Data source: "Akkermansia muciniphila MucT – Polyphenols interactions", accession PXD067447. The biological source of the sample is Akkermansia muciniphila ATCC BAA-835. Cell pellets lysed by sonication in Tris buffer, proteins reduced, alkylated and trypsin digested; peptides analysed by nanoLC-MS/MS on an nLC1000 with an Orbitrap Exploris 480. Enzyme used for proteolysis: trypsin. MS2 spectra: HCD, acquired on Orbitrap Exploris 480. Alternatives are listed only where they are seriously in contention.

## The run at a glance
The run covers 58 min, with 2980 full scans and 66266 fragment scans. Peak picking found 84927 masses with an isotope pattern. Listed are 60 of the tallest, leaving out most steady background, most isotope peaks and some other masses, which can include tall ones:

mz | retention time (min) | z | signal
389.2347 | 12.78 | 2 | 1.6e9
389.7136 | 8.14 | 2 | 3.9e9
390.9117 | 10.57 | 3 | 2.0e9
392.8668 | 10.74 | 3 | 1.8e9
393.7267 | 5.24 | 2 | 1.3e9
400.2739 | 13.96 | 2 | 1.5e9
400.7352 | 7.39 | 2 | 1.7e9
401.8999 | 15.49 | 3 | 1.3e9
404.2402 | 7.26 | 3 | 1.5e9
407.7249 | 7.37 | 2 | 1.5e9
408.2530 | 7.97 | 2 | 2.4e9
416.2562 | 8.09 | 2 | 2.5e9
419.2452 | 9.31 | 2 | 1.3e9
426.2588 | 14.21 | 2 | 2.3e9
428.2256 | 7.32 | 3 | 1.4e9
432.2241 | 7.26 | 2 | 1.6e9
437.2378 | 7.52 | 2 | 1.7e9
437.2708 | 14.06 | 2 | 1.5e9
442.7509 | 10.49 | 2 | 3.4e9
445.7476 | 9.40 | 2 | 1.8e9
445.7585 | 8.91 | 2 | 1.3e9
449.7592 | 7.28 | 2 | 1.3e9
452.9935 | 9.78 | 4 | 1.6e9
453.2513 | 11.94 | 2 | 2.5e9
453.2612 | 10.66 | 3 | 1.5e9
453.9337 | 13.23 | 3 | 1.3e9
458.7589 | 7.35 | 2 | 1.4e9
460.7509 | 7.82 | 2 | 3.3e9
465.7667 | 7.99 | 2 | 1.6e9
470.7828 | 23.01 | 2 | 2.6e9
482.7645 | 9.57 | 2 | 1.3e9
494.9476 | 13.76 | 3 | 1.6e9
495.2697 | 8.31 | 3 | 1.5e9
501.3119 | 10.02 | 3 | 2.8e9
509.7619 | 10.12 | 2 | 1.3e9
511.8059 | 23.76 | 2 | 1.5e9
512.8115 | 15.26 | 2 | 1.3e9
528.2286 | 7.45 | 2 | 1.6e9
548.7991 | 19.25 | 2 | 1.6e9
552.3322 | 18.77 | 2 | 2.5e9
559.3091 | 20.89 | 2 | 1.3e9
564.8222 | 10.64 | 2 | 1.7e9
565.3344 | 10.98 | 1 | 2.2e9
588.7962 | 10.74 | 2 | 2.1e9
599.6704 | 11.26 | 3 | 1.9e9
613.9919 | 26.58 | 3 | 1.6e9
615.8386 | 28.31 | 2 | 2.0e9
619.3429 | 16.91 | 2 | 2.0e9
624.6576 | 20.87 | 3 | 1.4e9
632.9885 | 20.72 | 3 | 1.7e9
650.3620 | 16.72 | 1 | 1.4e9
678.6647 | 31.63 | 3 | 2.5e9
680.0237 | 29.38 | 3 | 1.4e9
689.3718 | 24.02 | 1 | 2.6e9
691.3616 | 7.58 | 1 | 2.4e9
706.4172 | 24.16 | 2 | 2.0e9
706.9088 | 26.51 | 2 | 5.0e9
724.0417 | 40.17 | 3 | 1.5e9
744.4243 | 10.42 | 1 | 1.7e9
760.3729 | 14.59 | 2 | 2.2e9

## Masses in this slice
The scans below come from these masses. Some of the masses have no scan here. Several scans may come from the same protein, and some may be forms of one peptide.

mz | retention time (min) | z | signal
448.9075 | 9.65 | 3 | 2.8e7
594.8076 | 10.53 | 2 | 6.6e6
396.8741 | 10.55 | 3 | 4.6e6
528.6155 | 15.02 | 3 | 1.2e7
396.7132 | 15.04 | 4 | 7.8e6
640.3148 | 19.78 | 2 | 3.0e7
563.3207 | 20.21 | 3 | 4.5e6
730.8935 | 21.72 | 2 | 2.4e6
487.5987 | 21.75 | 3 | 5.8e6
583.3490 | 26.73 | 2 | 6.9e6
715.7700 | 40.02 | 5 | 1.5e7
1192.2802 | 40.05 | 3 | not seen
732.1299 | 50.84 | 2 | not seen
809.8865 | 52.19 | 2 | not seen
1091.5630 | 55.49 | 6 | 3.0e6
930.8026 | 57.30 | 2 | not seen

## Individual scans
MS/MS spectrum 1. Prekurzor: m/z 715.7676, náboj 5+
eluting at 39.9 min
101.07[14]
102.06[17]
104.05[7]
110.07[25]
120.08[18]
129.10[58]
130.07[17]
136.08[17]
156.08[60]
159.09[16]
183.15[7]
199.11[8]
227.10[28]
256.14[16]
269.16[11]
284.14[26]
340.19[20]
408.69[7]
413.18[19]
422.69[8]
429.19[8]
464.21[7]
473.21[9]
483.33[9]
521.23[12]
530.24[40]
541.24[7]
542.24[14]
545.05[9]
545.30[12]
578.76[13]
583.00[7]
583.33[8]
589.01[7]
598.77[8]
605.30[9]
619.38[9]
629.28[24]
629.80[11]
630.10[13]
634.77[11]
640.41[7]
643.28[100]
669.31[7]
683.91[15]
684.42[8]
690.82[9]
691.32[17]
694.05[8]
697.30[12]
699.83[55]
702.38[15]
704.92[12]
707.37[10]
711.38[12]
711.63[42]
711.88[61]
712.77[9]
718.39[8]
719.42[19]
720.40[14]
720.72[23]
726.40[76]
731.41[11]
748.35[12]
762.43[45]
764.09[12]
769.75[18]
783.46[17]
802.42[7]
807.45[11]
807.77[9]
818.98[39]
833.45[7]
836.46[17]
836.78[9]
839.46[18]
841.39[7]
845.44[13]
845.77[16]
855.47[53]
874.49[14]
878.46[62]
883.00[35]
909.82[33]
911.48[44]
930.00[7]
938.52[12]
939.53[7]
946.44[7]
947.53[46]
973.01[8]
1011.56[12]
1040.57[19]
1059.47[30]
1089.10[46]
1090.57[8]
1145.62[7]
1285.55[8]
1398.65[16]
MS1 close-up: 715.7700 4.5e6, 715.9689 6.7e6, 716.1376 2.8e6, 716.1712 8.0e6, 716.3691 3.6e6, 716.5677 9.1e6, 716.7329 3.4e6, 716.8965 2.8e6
Ranking:
- TTHYGHFTNPELPWEQLDETRLASLKQLLH: secure, 99%
Peak annotations: 101.07 is imm Q | 102.06 is imm E | 110.07 is imm H | 120.08 is imm F | 136.08 is imm Y | 156.08 is y1 | 159.09 is imm W | 199.11 is internal PE-CO | 227.10 is internal PE | 256.14 is internal PW-CO | 269.16 is y2 | 284.14 is internal PW | 413.18 is internal PWE | 422.69 is b7++ | 429.19 is b11+++ | 464.21 is b8-H2O++ | 473.21 is b8++ | 483.33 is internal LKQL | 521.23 is b9-H2O++ | 530.24 is b9++ | 541.24 is internal PWEQ | 542.24 is b5-H2O | 578.76 is b10++ | 589.01 is y15+++ | 634.77 is b11-NH3++ | 643.28 is b11++ | 669.31 is a6 | 690.82 is b12-H2O++ | 691.32 is b12-NH3++ | 694.05 is y17+++ | 697.30 is b6 | 699.83 is b12++ | 704.92 is y12++ | 726.40 is y18+++ | 748.35 is b13++ | 762.43 is y13++ | 764.09 is y19+++ | 818.98 is y14++ | 839.46 is y21+++ | 841.39 is b14++ | 874.49 is y15-NH3++ | 883.00 is y15++ | 938.52 is y16-H2O++ | 947.53 is y16++ | 1040.57 is y17++ | 1059.47 is b9 | 1089.10 is y18++ | 1145.62 is y19++ | 1285.55 is b11 | 1398.65 is b12

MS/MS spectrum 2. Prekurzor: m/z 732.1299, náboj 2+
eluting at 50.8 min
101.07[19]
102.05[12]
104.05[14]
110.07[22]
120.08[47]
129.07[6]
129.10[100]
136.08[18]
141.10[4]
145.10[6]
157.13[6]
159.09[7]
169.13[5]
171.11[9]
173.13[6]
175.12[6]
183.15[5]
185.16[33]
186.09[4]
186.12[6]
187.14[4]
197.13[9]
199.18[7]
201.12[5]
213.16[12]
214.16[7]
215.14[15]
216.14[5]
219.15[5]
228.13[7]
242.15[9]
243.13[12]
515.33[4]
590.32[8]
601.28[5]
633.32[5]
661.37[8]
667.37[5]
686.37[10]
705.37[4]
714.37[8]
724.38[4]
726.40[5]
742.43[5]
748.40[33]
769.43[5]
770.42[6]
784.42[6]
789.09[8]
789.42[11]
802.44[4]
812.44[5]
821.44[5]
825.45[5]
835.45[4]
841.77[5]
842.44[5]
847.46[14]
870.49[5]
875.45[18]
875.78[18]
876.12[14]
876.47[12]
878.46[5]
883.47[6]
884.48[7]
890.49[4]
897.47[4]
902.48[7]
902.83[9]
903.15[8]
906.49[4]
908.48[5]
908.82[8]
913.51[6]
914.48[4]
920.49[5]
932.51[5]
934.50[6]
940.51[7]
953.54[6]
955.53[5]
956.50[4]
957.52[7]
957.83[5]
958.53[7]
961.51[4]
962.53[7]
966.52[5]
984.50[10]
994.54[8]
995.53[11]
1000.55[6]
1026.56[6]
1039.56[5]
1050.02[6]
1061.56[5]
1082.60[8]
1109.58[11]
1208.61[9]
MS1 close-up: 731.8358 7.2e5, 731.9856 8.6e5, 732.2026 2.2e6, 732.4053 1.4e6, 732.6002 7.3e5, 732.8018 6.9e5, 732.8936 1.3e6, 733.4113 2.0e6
Ranking: no peptide assigned

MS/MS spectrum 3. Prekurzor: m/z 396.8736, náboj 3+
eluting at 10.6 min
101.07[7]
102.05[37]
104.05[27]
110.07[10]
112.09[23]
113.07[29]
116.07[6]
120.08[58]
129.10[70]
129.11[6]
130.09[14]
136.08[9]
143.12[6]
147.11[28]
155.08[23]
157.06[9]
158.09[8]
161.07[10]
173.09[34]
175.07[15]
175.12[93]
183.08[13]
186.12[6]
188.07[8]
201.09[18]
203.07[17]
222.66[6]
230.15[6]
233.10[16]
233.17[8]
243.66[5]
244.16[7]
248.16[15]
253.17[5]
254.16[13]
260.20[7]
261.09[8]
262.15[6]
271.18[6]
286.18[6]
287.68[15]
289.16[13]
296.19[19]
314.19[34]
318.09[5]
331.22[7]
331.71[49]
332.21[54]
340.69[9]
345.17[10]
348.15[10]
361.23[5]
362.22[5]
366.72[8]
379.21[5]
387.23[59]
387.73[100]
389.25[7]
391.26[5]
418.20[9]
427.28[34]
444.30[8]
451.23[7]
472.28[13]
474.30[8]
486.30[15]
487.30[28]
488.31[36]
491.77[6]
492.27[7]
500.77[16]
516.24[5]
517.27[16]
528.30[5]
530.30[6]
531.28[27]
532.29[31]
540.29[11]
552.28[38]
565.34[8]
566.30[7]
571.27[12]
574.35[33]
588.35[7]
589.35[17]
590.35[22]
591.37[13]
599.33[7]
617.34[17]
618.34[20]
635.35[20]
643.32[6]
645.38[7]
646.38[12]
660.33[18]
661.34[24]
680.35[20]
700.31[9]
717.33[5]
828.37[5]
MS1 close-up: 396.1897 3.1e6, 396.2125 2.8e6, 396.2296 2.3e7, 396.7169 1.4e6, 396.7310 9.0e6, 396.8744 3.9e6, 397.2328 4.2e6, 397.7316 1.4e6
Ranking:
- GMRPEEQITK: probable, 90%
Peak annotations: 101.07 is imm Q | 102.05 is imm E | 104.05 is imm M | 112.09 is imm R-NH3 | 116.07 is y2-NH3++ | 129.10 is y1-H2O | 129.11 is imm R | 130.09 is y1-NH3 | 147.11 is y1 | 161.07 is a2 | 173.09 is b3++ | 230.15 is y2-H2O | 248.16 is y2 | 345.17 is b3 | 472.28 is y4-NH3 | 491.77 is y8-H2O++ | 492.27 is y8-NH3++ | 500.77 is y8++ | 566.30 is y9++ | 571.27 is b5 | 618.34 is y5 | 700.31 is b6 | 828.37 is b7

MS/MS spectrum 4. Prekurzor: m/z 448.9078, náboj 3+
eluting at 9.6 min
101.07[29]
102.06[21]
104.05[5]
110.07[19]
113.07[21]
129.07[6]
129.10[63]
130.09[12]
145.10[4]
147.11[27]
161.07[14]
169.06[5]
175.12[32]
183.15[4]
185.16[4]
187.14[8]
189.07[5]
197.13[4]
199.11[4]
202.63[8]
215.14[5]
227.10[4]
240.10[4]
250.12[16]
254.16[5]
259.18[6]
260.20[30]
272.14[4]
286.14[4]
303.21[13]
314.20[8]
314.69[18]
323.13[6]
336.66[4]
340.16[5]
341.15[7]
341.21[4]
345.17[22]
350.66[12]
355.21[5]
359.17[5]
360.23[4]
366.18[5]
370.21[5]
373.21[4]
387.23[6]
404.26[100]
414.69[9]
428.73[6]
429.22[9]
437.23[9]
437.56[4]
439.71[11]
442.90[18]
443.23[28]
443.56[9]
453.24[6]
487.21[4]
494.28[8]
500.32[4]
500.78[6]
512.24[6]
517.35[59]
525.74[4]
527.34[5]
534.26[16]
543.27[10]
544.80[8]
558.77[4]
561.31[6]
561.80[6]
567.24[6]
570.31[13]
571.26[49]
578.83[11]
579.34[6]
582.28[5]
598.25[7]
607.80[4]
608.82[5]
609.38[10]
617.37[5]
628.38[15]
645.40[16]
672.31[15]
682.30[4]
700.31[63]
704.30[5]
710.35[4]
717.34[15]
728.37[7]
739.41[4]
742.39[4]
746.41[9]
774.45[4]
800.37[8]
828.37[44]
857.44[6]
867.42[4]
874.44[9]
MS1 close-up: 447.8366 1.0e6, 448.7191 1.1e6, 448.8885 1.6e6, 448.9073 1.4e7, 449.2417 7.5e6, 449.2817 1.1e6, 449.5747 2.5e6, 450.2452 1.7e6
Against scan 3, this peptide measures about 156.10 Da heavier. The peaks in common include scan 3's b3, b5, b6 and b7. Moved by the same mass, divided by the ion's charge: scan 3's y1 to 303.21 (y2 here), y2 to 404.26 (y3 here), y5 to 774.45 (y6 here), y8++ to 578.83 (y9++ here).
Ranking:
- GMRPEEQITKR: secure, 99%
Peak annotations: 101.07 is imm Q | 102.06 is imm E | 104.05 is imm M | 161.07 is a2 | 175.12 is y1 | 187.14 is internal IT-CO | 189.07 is b2 | 197.13 is internal IT-H2O | 202.63 is y3++ | 215.14 is internal IT | 254.16 is internal RP | 259.18 is y4++ | 286.14 is b5++ | 303.21 is y2 | 314.69 is y5-NH3++ | 345.17 is b3 | 350.66 is b6++ | 387.23 is y3-NH3 | 404.26 is y3 | 414.69 is b7++ | 442.90 is prec-H2O+++ | 443.23 is prec-NH3+++ | 500.32 is y4-NH3 | 500.78 is y8++ | 512.24 is internal RPEE | 517.35 is y4 | 543.27 is a5 | 570.31 is y9-NH3++ | 571.26 is b5 | 578.83 is y9++ | 628.38 is y5-NH3 | 645.40 is y5 | 672.31 is a6 | 682.30 is b6-H2O | 700.31 is b6 | 774.45 is y6 | 800.37 is a7 | 828.37 is b7

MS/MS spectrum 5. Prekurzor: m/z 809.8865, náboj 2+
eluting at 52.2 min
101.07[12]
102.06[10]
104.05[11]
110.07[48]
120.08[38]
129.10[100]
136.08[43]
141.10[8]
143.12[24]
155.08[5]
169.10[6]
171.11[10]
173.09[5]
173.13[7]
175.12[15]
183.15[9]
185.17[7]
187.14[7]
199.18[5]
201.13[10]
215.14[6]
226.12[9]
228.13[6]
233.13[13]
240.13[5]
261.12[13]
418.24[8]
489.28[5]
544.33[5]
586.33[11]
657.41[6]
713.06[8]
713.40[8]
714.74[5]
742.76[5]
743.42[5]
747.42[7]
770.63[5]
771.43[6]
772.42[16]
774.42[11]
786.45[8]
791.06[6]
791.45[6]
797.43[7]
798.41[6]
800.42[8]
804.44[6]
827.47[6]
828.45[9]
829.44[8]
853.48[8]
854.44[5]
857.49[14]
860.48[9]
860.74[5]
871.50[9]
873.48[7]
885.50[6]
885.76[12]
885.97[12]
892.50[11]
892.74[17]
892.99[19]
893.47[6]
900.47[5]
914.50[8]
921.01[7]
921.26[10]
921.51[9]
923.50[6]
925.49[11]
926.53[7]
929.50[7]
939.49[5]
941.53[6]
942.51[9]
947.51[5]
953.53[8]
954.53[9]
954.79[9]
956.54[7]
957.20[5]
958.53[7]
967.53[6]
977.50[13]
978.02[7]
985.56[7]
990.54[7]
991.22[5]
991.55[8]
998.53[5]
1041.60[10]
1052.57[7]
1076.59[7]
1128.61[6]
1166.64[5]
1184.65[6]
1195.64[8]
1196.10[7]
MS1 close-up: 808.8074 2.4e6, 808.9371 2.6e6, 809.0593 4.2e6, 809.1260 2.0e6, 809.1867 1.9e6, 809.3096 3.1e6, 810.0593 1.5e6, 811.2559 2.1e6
Ranking: no confident match

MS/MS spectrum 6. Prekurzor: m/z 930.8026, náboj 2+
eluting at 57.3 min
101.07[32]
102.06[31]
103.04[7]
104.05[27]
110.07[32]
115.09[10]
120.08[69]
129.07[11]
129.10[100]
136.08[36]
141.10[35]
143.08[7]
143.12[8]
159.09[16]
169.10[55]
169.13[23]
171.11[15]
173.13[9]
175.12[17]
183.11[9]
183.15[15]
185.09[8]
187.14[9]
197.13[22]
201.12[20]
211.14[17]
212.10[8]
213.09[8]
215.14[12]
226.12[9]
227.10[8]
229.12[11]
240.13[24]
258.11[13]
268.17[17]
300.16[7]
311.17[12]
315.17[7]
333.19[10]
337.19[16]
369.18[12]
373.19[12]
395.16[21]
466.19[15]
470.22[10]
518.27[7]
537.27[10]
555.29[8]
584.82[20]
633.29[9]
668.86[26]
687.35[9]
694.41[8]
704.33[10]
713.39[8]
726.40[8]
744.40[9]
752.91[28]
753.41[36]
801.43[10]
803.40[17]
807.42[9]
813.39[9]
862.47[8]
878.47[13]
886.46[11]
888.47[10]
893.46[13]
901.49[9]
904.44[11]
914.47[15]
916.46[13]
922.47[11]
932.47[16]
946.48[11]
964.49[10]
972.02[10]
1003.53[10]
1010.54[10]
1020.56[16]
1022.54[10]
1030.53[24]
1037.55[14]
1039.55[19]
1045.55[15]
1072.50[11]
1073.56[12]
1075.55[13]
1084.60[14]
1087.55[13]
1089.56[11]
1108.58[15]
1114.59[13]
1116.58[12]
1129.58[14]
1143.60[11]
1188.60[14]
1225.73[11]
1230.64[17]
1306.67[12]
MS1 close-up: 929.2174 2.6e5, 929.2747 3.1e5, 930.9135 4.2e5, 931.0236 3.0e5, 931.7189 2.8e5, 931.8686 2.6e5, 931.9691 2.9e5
Ranking: not identified

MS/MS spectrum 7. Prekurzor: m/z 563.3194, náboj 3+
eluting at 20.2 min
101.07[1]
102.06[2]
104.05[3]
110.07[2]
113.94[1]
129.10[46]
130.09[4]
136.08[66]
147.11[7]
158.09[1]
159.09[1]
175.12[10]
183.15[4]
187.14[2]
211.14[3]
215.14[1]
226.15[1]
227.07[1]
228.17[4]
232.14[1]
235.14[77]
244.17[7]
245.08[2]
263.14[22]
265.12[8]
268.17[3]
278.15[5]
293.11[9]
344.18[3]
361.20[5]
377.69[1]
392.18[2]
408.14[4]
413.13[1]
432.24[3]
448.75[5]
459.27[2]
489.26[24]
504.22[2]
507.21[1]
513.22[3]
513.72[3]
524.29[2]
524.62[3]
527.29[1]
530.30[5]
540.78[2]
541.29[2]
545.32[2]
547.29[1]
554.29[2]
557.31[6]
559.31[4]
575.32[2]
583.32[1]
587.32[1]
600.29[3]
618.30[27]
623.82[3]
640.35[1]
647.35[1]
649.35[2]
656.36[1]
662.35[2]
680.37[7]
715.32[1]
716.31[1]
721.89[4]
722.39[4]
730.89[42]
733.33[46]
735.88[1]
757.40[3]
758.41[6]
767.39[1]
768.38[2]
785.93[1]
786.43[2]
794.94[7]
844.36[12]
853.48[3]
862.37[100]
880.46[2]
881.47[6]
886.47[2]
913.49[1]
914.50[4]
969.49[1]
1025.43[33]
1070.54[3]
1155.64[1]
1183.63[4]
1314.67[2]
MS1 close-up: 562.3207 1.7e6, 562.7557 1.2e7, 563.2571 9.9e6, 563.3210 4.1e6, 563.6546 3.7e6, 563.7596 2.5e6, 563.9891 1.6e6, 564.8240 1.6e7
Ranking:
- VKTLEGREISPSLMK: secure, 99%
Peak annotations: 102.06 is imm E | 104.05 is imm M | 129.10 is y1-H2O | 130.09 is y1-NH3 | 147.11 is y1 | 211.14 is b2-NH3 | 228.17 is b2 | 278.15 is y2 | 448.75 is b8-NH3++ | 530.30 is y14+++ | 557.31 is b10++ | 559.31 is y10++ | 575.32 is y5 | 623.82 is y11++ | 640.35 is b12-H2O++ | 649.35 is b12++ | 662.35 is y6 | 680.37 is y12++ | 721.89 is y13-H2O++ | 722.39 is y13-H2O++ M+1 | 730.89 is y13++ | 758.41 is y7-NH3 | 785.93 is y14-H2O++ | 786.43 is y14-NH3++ | 794.94 is y14++ | 886.47 is y8-H2O
Probable second peptide in the scan: VYEDEGAWR, charge 2, m/z 562.76; its peaks: 175.12 is y1 | 263.14 is b2 | 361.20 is y2 | 392.18 is b3 | 432.24 is y3 | 489.26 is y4 | 507.21 is b4 | 618.30 is y5 | 733.33 is y6 | 862.37 is y7 | 1025.43 is y8

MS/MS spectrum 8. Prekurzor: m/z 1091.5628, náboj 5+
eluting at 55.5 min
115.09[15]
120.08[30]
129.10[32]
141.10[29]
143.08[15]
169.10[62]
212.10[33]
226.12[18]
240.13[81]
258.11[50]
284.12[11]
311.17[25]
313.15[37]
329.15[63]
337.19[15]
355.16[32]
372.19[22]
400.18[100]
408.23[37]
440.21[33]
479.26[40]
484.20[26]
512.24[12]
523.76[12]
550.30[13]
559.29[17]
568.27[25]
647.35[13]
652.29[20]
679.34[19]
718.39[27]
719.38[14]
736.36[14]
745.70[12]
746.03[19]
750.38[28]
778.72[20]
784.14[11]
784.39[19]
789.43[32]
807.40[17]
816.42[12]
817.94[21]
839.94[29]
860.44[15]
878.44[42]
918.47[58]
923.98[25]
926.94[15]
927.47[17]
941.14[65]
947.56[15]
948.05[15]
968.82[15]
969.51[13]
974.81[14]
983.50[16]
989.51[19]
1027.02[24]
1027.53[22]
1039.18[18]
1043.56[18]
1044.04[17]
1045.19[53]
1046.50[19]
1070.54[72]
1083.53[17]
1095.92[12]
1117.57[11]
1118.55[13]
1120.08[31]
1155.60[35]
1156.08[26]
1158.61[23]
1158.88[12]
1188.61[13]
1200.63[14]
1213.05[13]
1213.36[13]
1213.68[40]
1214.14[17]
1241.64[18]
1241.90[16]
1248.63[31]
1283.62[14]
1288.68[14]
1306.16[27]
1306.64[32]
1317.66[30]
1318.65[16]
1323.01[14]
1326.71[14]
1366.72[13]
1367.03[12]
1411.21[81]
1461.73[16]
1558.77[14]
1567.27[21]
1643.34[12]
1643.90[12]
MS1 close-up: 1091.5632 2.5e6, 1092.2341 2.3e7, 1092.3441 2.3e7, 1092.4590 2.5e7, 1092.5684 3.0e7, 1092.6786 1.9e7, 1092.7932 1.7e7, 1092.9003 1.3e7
Ranking: none found

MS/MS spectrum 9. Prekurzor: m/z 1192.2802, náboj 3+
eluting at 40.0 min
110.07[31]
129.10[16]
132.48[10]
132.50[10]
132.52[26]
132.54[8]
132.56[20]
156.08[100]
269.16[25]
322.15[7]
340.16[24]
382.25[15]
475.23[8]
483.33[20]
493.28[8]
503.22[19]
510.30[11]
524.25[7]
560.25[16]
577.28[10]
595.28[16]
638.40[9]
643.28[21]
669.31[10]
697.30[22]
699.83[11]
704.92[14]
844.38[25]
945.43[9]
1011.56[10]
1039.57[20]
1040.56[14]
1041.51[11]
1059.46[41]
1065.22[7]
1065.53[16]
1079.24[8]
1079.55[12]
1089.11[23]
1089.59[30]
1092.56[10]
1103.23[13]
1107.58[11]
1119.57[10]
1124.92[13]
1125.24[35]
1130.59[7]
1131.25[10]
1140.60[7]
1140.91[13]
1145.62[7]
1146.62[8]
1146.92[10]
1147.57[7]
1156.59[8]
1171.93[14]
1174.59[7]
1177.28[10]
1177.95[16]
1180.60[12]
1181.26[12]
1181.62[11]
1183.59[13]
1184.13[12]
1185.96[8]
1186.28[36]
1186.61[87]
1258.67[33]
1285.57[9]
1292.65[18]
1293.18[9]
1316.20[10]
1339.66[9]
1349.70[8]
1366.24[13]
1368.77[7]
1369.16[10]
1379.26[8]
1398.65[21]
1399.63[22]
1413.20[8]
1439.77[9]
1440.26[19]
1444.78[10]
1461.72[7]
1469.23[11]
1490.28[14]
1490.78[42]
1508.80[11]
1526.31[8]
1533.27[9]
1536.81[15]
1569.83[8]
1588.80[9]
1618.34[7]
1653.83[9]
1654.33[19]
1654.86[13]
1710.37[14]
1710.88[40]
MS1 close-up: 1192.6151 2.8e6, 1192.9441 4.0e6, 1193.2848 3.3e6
The same neutral mass as scan 1, in a different charge state and at about the same time. Recurring here: scan 1's b12, b12++, y1, y2, y12++, y17++, y18++ and y19++.
Ranking:
- TTHYGHFTNPELPWEQLDETRLASLKQLLH: secure, 99%
Peak annotations: 110.07 is imm H | 156.08 is y1 | 269.16 is y2 | 322.15 is b3-H2O | 340.16 is b3 | 382.25 is y3 | 475.23 is a4 | 483.33 is internal LKQL | 493.28 is y4-NH3 | 503.22 is b4 | 510.30 is y4 | 560.25 is b5 | 638.40 is y5 | 643.28 is b11++ | 669.31 is a6 | 697.30 is b6 | 699.83 is b12++ | 704.92 is y12++ | 844.38 is b7 | 945.43 is b8 | 1040.56 is y17++ | 1059.46 is b9 | 1089.11 is y18++ | 1124.92 is y28+++ | 1125.24 is y28+++ M+1 | 1145.62 is y19++ | 1186.28 is prec-H2O+++ | 1186.61 is prec-NH3+++ | 1258.67 is y21++ | 1285.57 is b11 | 1366.24 is y23++ | 1369.16 is b23++ | 1398.65 is b12 | 1439.77 is y24++ | 1440.26 is y24++ M+1 | 1469.23 is b25++ | 1533.27 is b26++ | 1536.81 is y26++ | 1588.80 is b27-NH3++ | 1618.34 is y27++ | 1653.83 is b28++ | 1654.33 is b28++ M+1 | 1710.37 is b29++ | 1710.88 is b29++ M+1

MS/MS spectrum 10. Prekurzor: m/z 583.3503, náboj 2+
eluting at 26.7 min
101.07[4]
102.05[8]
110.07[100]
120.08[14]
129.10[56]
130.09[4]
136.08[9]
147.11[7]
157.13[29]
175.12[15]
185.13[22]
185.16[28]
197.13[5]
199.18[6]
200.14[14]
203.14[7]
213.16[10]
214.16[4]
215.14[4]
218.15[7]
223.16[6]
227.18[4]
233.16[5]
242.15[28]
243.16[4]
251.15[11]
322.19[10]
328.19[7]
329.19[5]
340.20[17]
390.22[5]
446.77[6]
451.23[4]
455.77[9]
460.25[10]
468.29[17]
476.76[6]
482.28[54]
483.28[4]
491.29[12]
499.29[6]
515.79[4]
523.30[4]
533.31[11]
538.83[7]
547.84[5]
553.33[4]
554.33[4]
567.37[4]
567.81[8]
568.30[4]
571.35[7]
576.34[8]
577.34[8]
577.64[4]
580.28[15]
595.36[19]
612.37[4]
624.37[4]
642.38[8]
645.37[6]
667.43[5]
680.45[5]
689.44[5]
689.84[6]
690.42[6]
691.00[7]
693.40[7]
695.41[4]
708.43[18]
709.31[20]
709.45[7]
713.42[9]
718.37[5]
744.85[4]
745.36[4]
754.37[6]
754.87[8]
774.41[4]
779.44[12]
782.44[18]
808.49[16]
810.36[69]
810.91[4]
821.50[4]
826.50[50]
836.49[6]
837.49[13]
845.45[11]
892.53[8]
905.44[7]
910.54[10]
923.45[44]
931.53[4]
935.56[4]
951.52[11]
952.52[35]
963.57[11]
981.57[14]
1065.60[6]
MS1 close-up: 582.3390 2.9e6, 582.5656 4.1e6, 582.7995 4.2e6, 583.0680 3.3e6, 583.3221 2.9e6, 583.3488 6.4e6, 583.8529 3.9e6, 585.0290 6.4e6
Ranking:
- ALAPSIPDILR: uncertain, 45%
Peak annotations: 157.13 is a2 | 175.12 is y1 | 185.13 is b2 | 446.77 is y8-H2O++ | 455.77 is y8++ | 482.28 is y9-H2O++ | 491.29 is y9++ | 499.29 is y4-NH3 | 538.83 is y10-H2O++ | 547.84 is y10++ | 553.33 is b6 | 595.36 is y5-H2O | 708.43 is y6-H2O | 892.53 is y8-H2O | 910.54 is y8 | 963.57 is y9-H2O | 981.57 is y9
Probable second peptide in the scan: VLDFLTKEAK, charge 2, m/z 582.34; its peaks: 147.11 is y1 | 213.16 is b2 | 218.15 is y2 | 328.19 is b3 | 576.34 is y5 | 836.49 is y7 | 951.52 is y8

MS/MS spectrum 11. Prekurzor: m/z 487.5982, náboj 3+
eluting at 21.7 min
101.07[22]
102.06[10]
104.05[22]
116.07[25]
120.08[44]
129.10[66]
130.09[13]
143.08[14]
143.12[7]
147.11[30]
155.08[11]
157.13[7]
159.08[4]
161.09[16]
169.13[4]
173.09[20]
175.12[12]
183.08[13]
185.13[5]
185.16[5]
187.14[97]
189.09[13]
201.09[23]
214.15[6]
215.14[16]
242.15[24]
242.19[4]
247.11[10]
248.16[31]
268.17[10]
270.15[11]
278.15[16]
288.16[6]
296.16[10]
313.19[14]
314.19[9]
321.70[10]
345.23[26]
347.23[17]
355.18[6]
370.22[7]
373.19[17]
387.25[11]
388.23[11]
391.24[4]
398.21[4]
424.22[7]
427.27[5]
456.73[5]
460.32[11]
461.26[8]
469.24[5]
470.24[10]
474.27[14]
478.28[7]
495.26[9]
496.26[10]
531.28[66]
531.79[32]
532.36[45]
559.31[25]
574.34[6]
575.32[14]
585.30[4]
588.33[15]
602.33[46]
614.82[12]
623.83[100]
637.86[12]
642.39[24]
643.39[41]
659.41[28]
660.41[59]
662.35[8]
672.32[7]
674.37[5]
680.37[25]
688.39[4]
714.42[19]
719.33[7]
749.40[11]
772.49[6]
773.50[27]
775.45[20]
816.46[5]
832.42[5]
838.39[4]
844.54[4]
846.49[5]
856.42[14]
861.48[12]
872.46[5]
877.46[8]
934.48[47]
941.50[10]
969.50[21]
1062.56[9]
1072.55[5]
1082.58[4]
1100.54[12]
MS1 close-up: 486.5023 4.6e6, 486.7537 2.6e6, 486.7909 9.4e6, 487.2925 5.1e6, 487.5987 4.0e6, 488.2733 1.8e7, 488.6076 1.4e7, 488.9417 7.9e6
Relative to scan 7, the neutral mass is about 227.16 Da lighter. Shared peaks include scan 7's y1, y2, y5, y6, y10++, y11++ and y12++.
Ranking:
- TLEGREISPSLMK: secure, 99%
Peak annotations: 102.06 is imm E | 104.05 is imm M | 129.10 is y1-H2O | 130.09 is y1-NH3 | 147.11 is y1 | 187.14 is a2 | 215.14 is b2 | 278.15 is y2 | 388.23 is y7++ | 391.24 is y3 | 478.28 is y4 | 559.31 is y10++ | 575.32 is y5 | 614.82 is y11-H2O++ | 623.83 is y11++ | 662.35 is y6 | 680.37 is y12++ | 775.45 is y7
Probable second peptide in the scan: STVLKGGAFAGEGIR, charge 3, m/z 488.27; its peaks: 175.12 is y1 | 189.09 is b2 | 345.23 is y3 | 474.27 is y4 | 602.33 is y6 | 714.42 is b8 | 749.40 is y7 | 861.48 is b9 | 877.46 is y9 | 934.48 is y10 | 1062.56 is y11

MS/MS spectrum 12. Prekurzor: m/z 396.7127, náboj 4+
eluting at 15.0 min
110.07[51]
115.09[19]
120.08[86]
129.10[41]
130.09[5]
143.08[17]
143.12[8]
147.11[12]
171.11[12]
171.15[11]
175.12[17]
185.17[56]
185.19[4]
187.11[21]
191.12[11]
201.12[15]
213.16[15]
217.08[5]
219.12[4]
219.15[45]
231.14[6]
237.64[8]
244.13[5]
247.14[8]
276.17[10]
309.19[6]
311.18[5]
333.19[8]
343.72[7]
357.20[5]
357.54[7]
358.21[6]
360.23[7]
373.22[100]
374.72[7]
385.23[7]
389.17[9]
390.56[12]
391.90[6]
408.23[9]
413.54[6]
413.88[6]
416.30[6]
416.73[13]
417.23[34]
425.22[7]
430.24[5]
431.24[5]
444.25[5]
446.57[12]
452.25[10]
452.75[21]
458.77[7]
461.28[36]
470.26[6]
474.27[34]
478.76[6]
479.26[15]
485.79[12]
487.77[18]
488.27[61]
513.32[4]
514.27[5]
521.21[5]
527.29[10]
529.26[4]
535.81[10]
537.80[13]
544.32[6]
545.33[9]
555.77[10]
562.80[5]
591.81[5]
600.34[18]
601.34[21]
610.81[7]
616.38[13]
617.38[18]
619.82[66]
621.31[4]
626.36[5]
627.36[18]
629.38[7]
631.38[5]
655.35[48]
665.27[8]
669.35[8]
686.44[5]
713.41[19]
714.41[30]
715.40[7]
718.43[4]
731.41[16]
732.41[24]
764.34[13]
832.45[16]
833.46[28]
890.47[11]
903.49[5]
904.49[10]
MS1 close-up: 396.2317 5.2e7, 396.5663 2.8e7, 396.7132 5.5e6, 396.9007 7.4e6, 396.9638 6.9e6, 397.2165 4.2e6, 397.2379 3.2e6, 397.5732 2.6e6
Ranking:
- FVVGGPHGDSGLTGRK: secure, 99%
Peak annotations: 110.07 is imm H | 120.08 is imm F | 129.10 is y1-H2O | 130.09 is y1-NH3 | 147.11 is y1 | 219.15 is a2 | 231.14 is y4++ | 247.14 is b2 | 360.23 is y3 | 408.23 is y8-H2O++ | 413.54 is y13+++ | 413.88 is y13+++ M+1 | 417.23 is y8++ | 444.25 is y4-NH3 | 446.57 is y14+++ | 461.28 is y4 | 514.27 is y10++ | 562.80 is y11++ | 610.81 is y13-H2O++ | 619.82 is y13++ | 631.38 is y6 | 669.35 is y14++ | 718.43 is y7 | 833.46 is y8 | 890.47 is y9
Probable second peptide in the scan: LVAATDAERLK, charge 3, m/z 396.23; its peaks: 213.16 is b2 | 416.30 is y3 | 616.38 is y5 | 731.41 is y6 | 832.45 is y7 | 903.49 is y8

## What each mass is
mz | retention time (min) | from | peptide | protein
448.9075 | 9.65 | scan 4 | GMRPEEQITKR | Carbohydrate-selective porin OprB (B2UPQ8)
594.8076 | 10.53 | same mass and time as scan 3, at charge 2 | GMRPEEQITK | Carbohydrate-selective porin OprB (B2UPQ8)
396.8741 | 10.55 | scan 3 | GMRPEEQITK | Carbohydrate-selective porin OprB (B2UPQ8)
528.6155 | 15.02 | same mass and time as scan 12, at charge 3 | FVVGGPHGDSGLTGRK | metK
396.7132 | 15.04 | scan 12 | FVVGGPHGDSGLTGRK | metK
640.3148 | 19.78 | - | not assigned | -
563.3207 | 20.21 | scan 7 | VKTLEGREISPSLMK | Carbohydrate-selective porin OprB (B2UPQ8)
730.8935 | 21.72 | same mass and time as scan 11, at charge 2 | TLEGREISPSLMK | Carbohydrate-selective porin OprB (B2UPQ8)
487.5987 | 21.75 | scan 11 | TLEGREISPSLMK | Carbohydrate-selective porin OprB (B2UPQ8)
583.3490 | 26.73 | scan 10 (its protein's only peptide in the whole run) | ALAPSIPDILR (only a guess) | Uncharacterized protein (A0A6N2RSC3), if the peptide is right (rests on one peptide)
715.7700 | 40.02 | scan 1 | TTHYGHFTNPELPWEQLDETRLASLKQLLH | metK
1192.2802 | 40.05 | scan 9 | TTHYGHFTNPELPWEQLDETRLASLKQLLH | metK
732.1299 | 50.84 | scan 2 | not assigned | -
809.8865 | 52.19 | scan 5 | not assigned | -
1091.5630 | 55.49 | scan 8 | not assigned | -
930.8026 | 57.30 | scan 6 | not assigned | -

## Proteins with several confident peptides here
- Scans 1, 9 and 12: 2 peptides of S-adenosylmethionine synthase (metK, B2UR09). These scans cover residues 241-256 and 365-394 of its 394 residues.
- Scans 3, 4, 7 and 11: 4 peptides of Carbohydrate-selective porin OprB (Amuc_2127, B2UPQ8). These scans cover residues 45-70 of its 494 residues.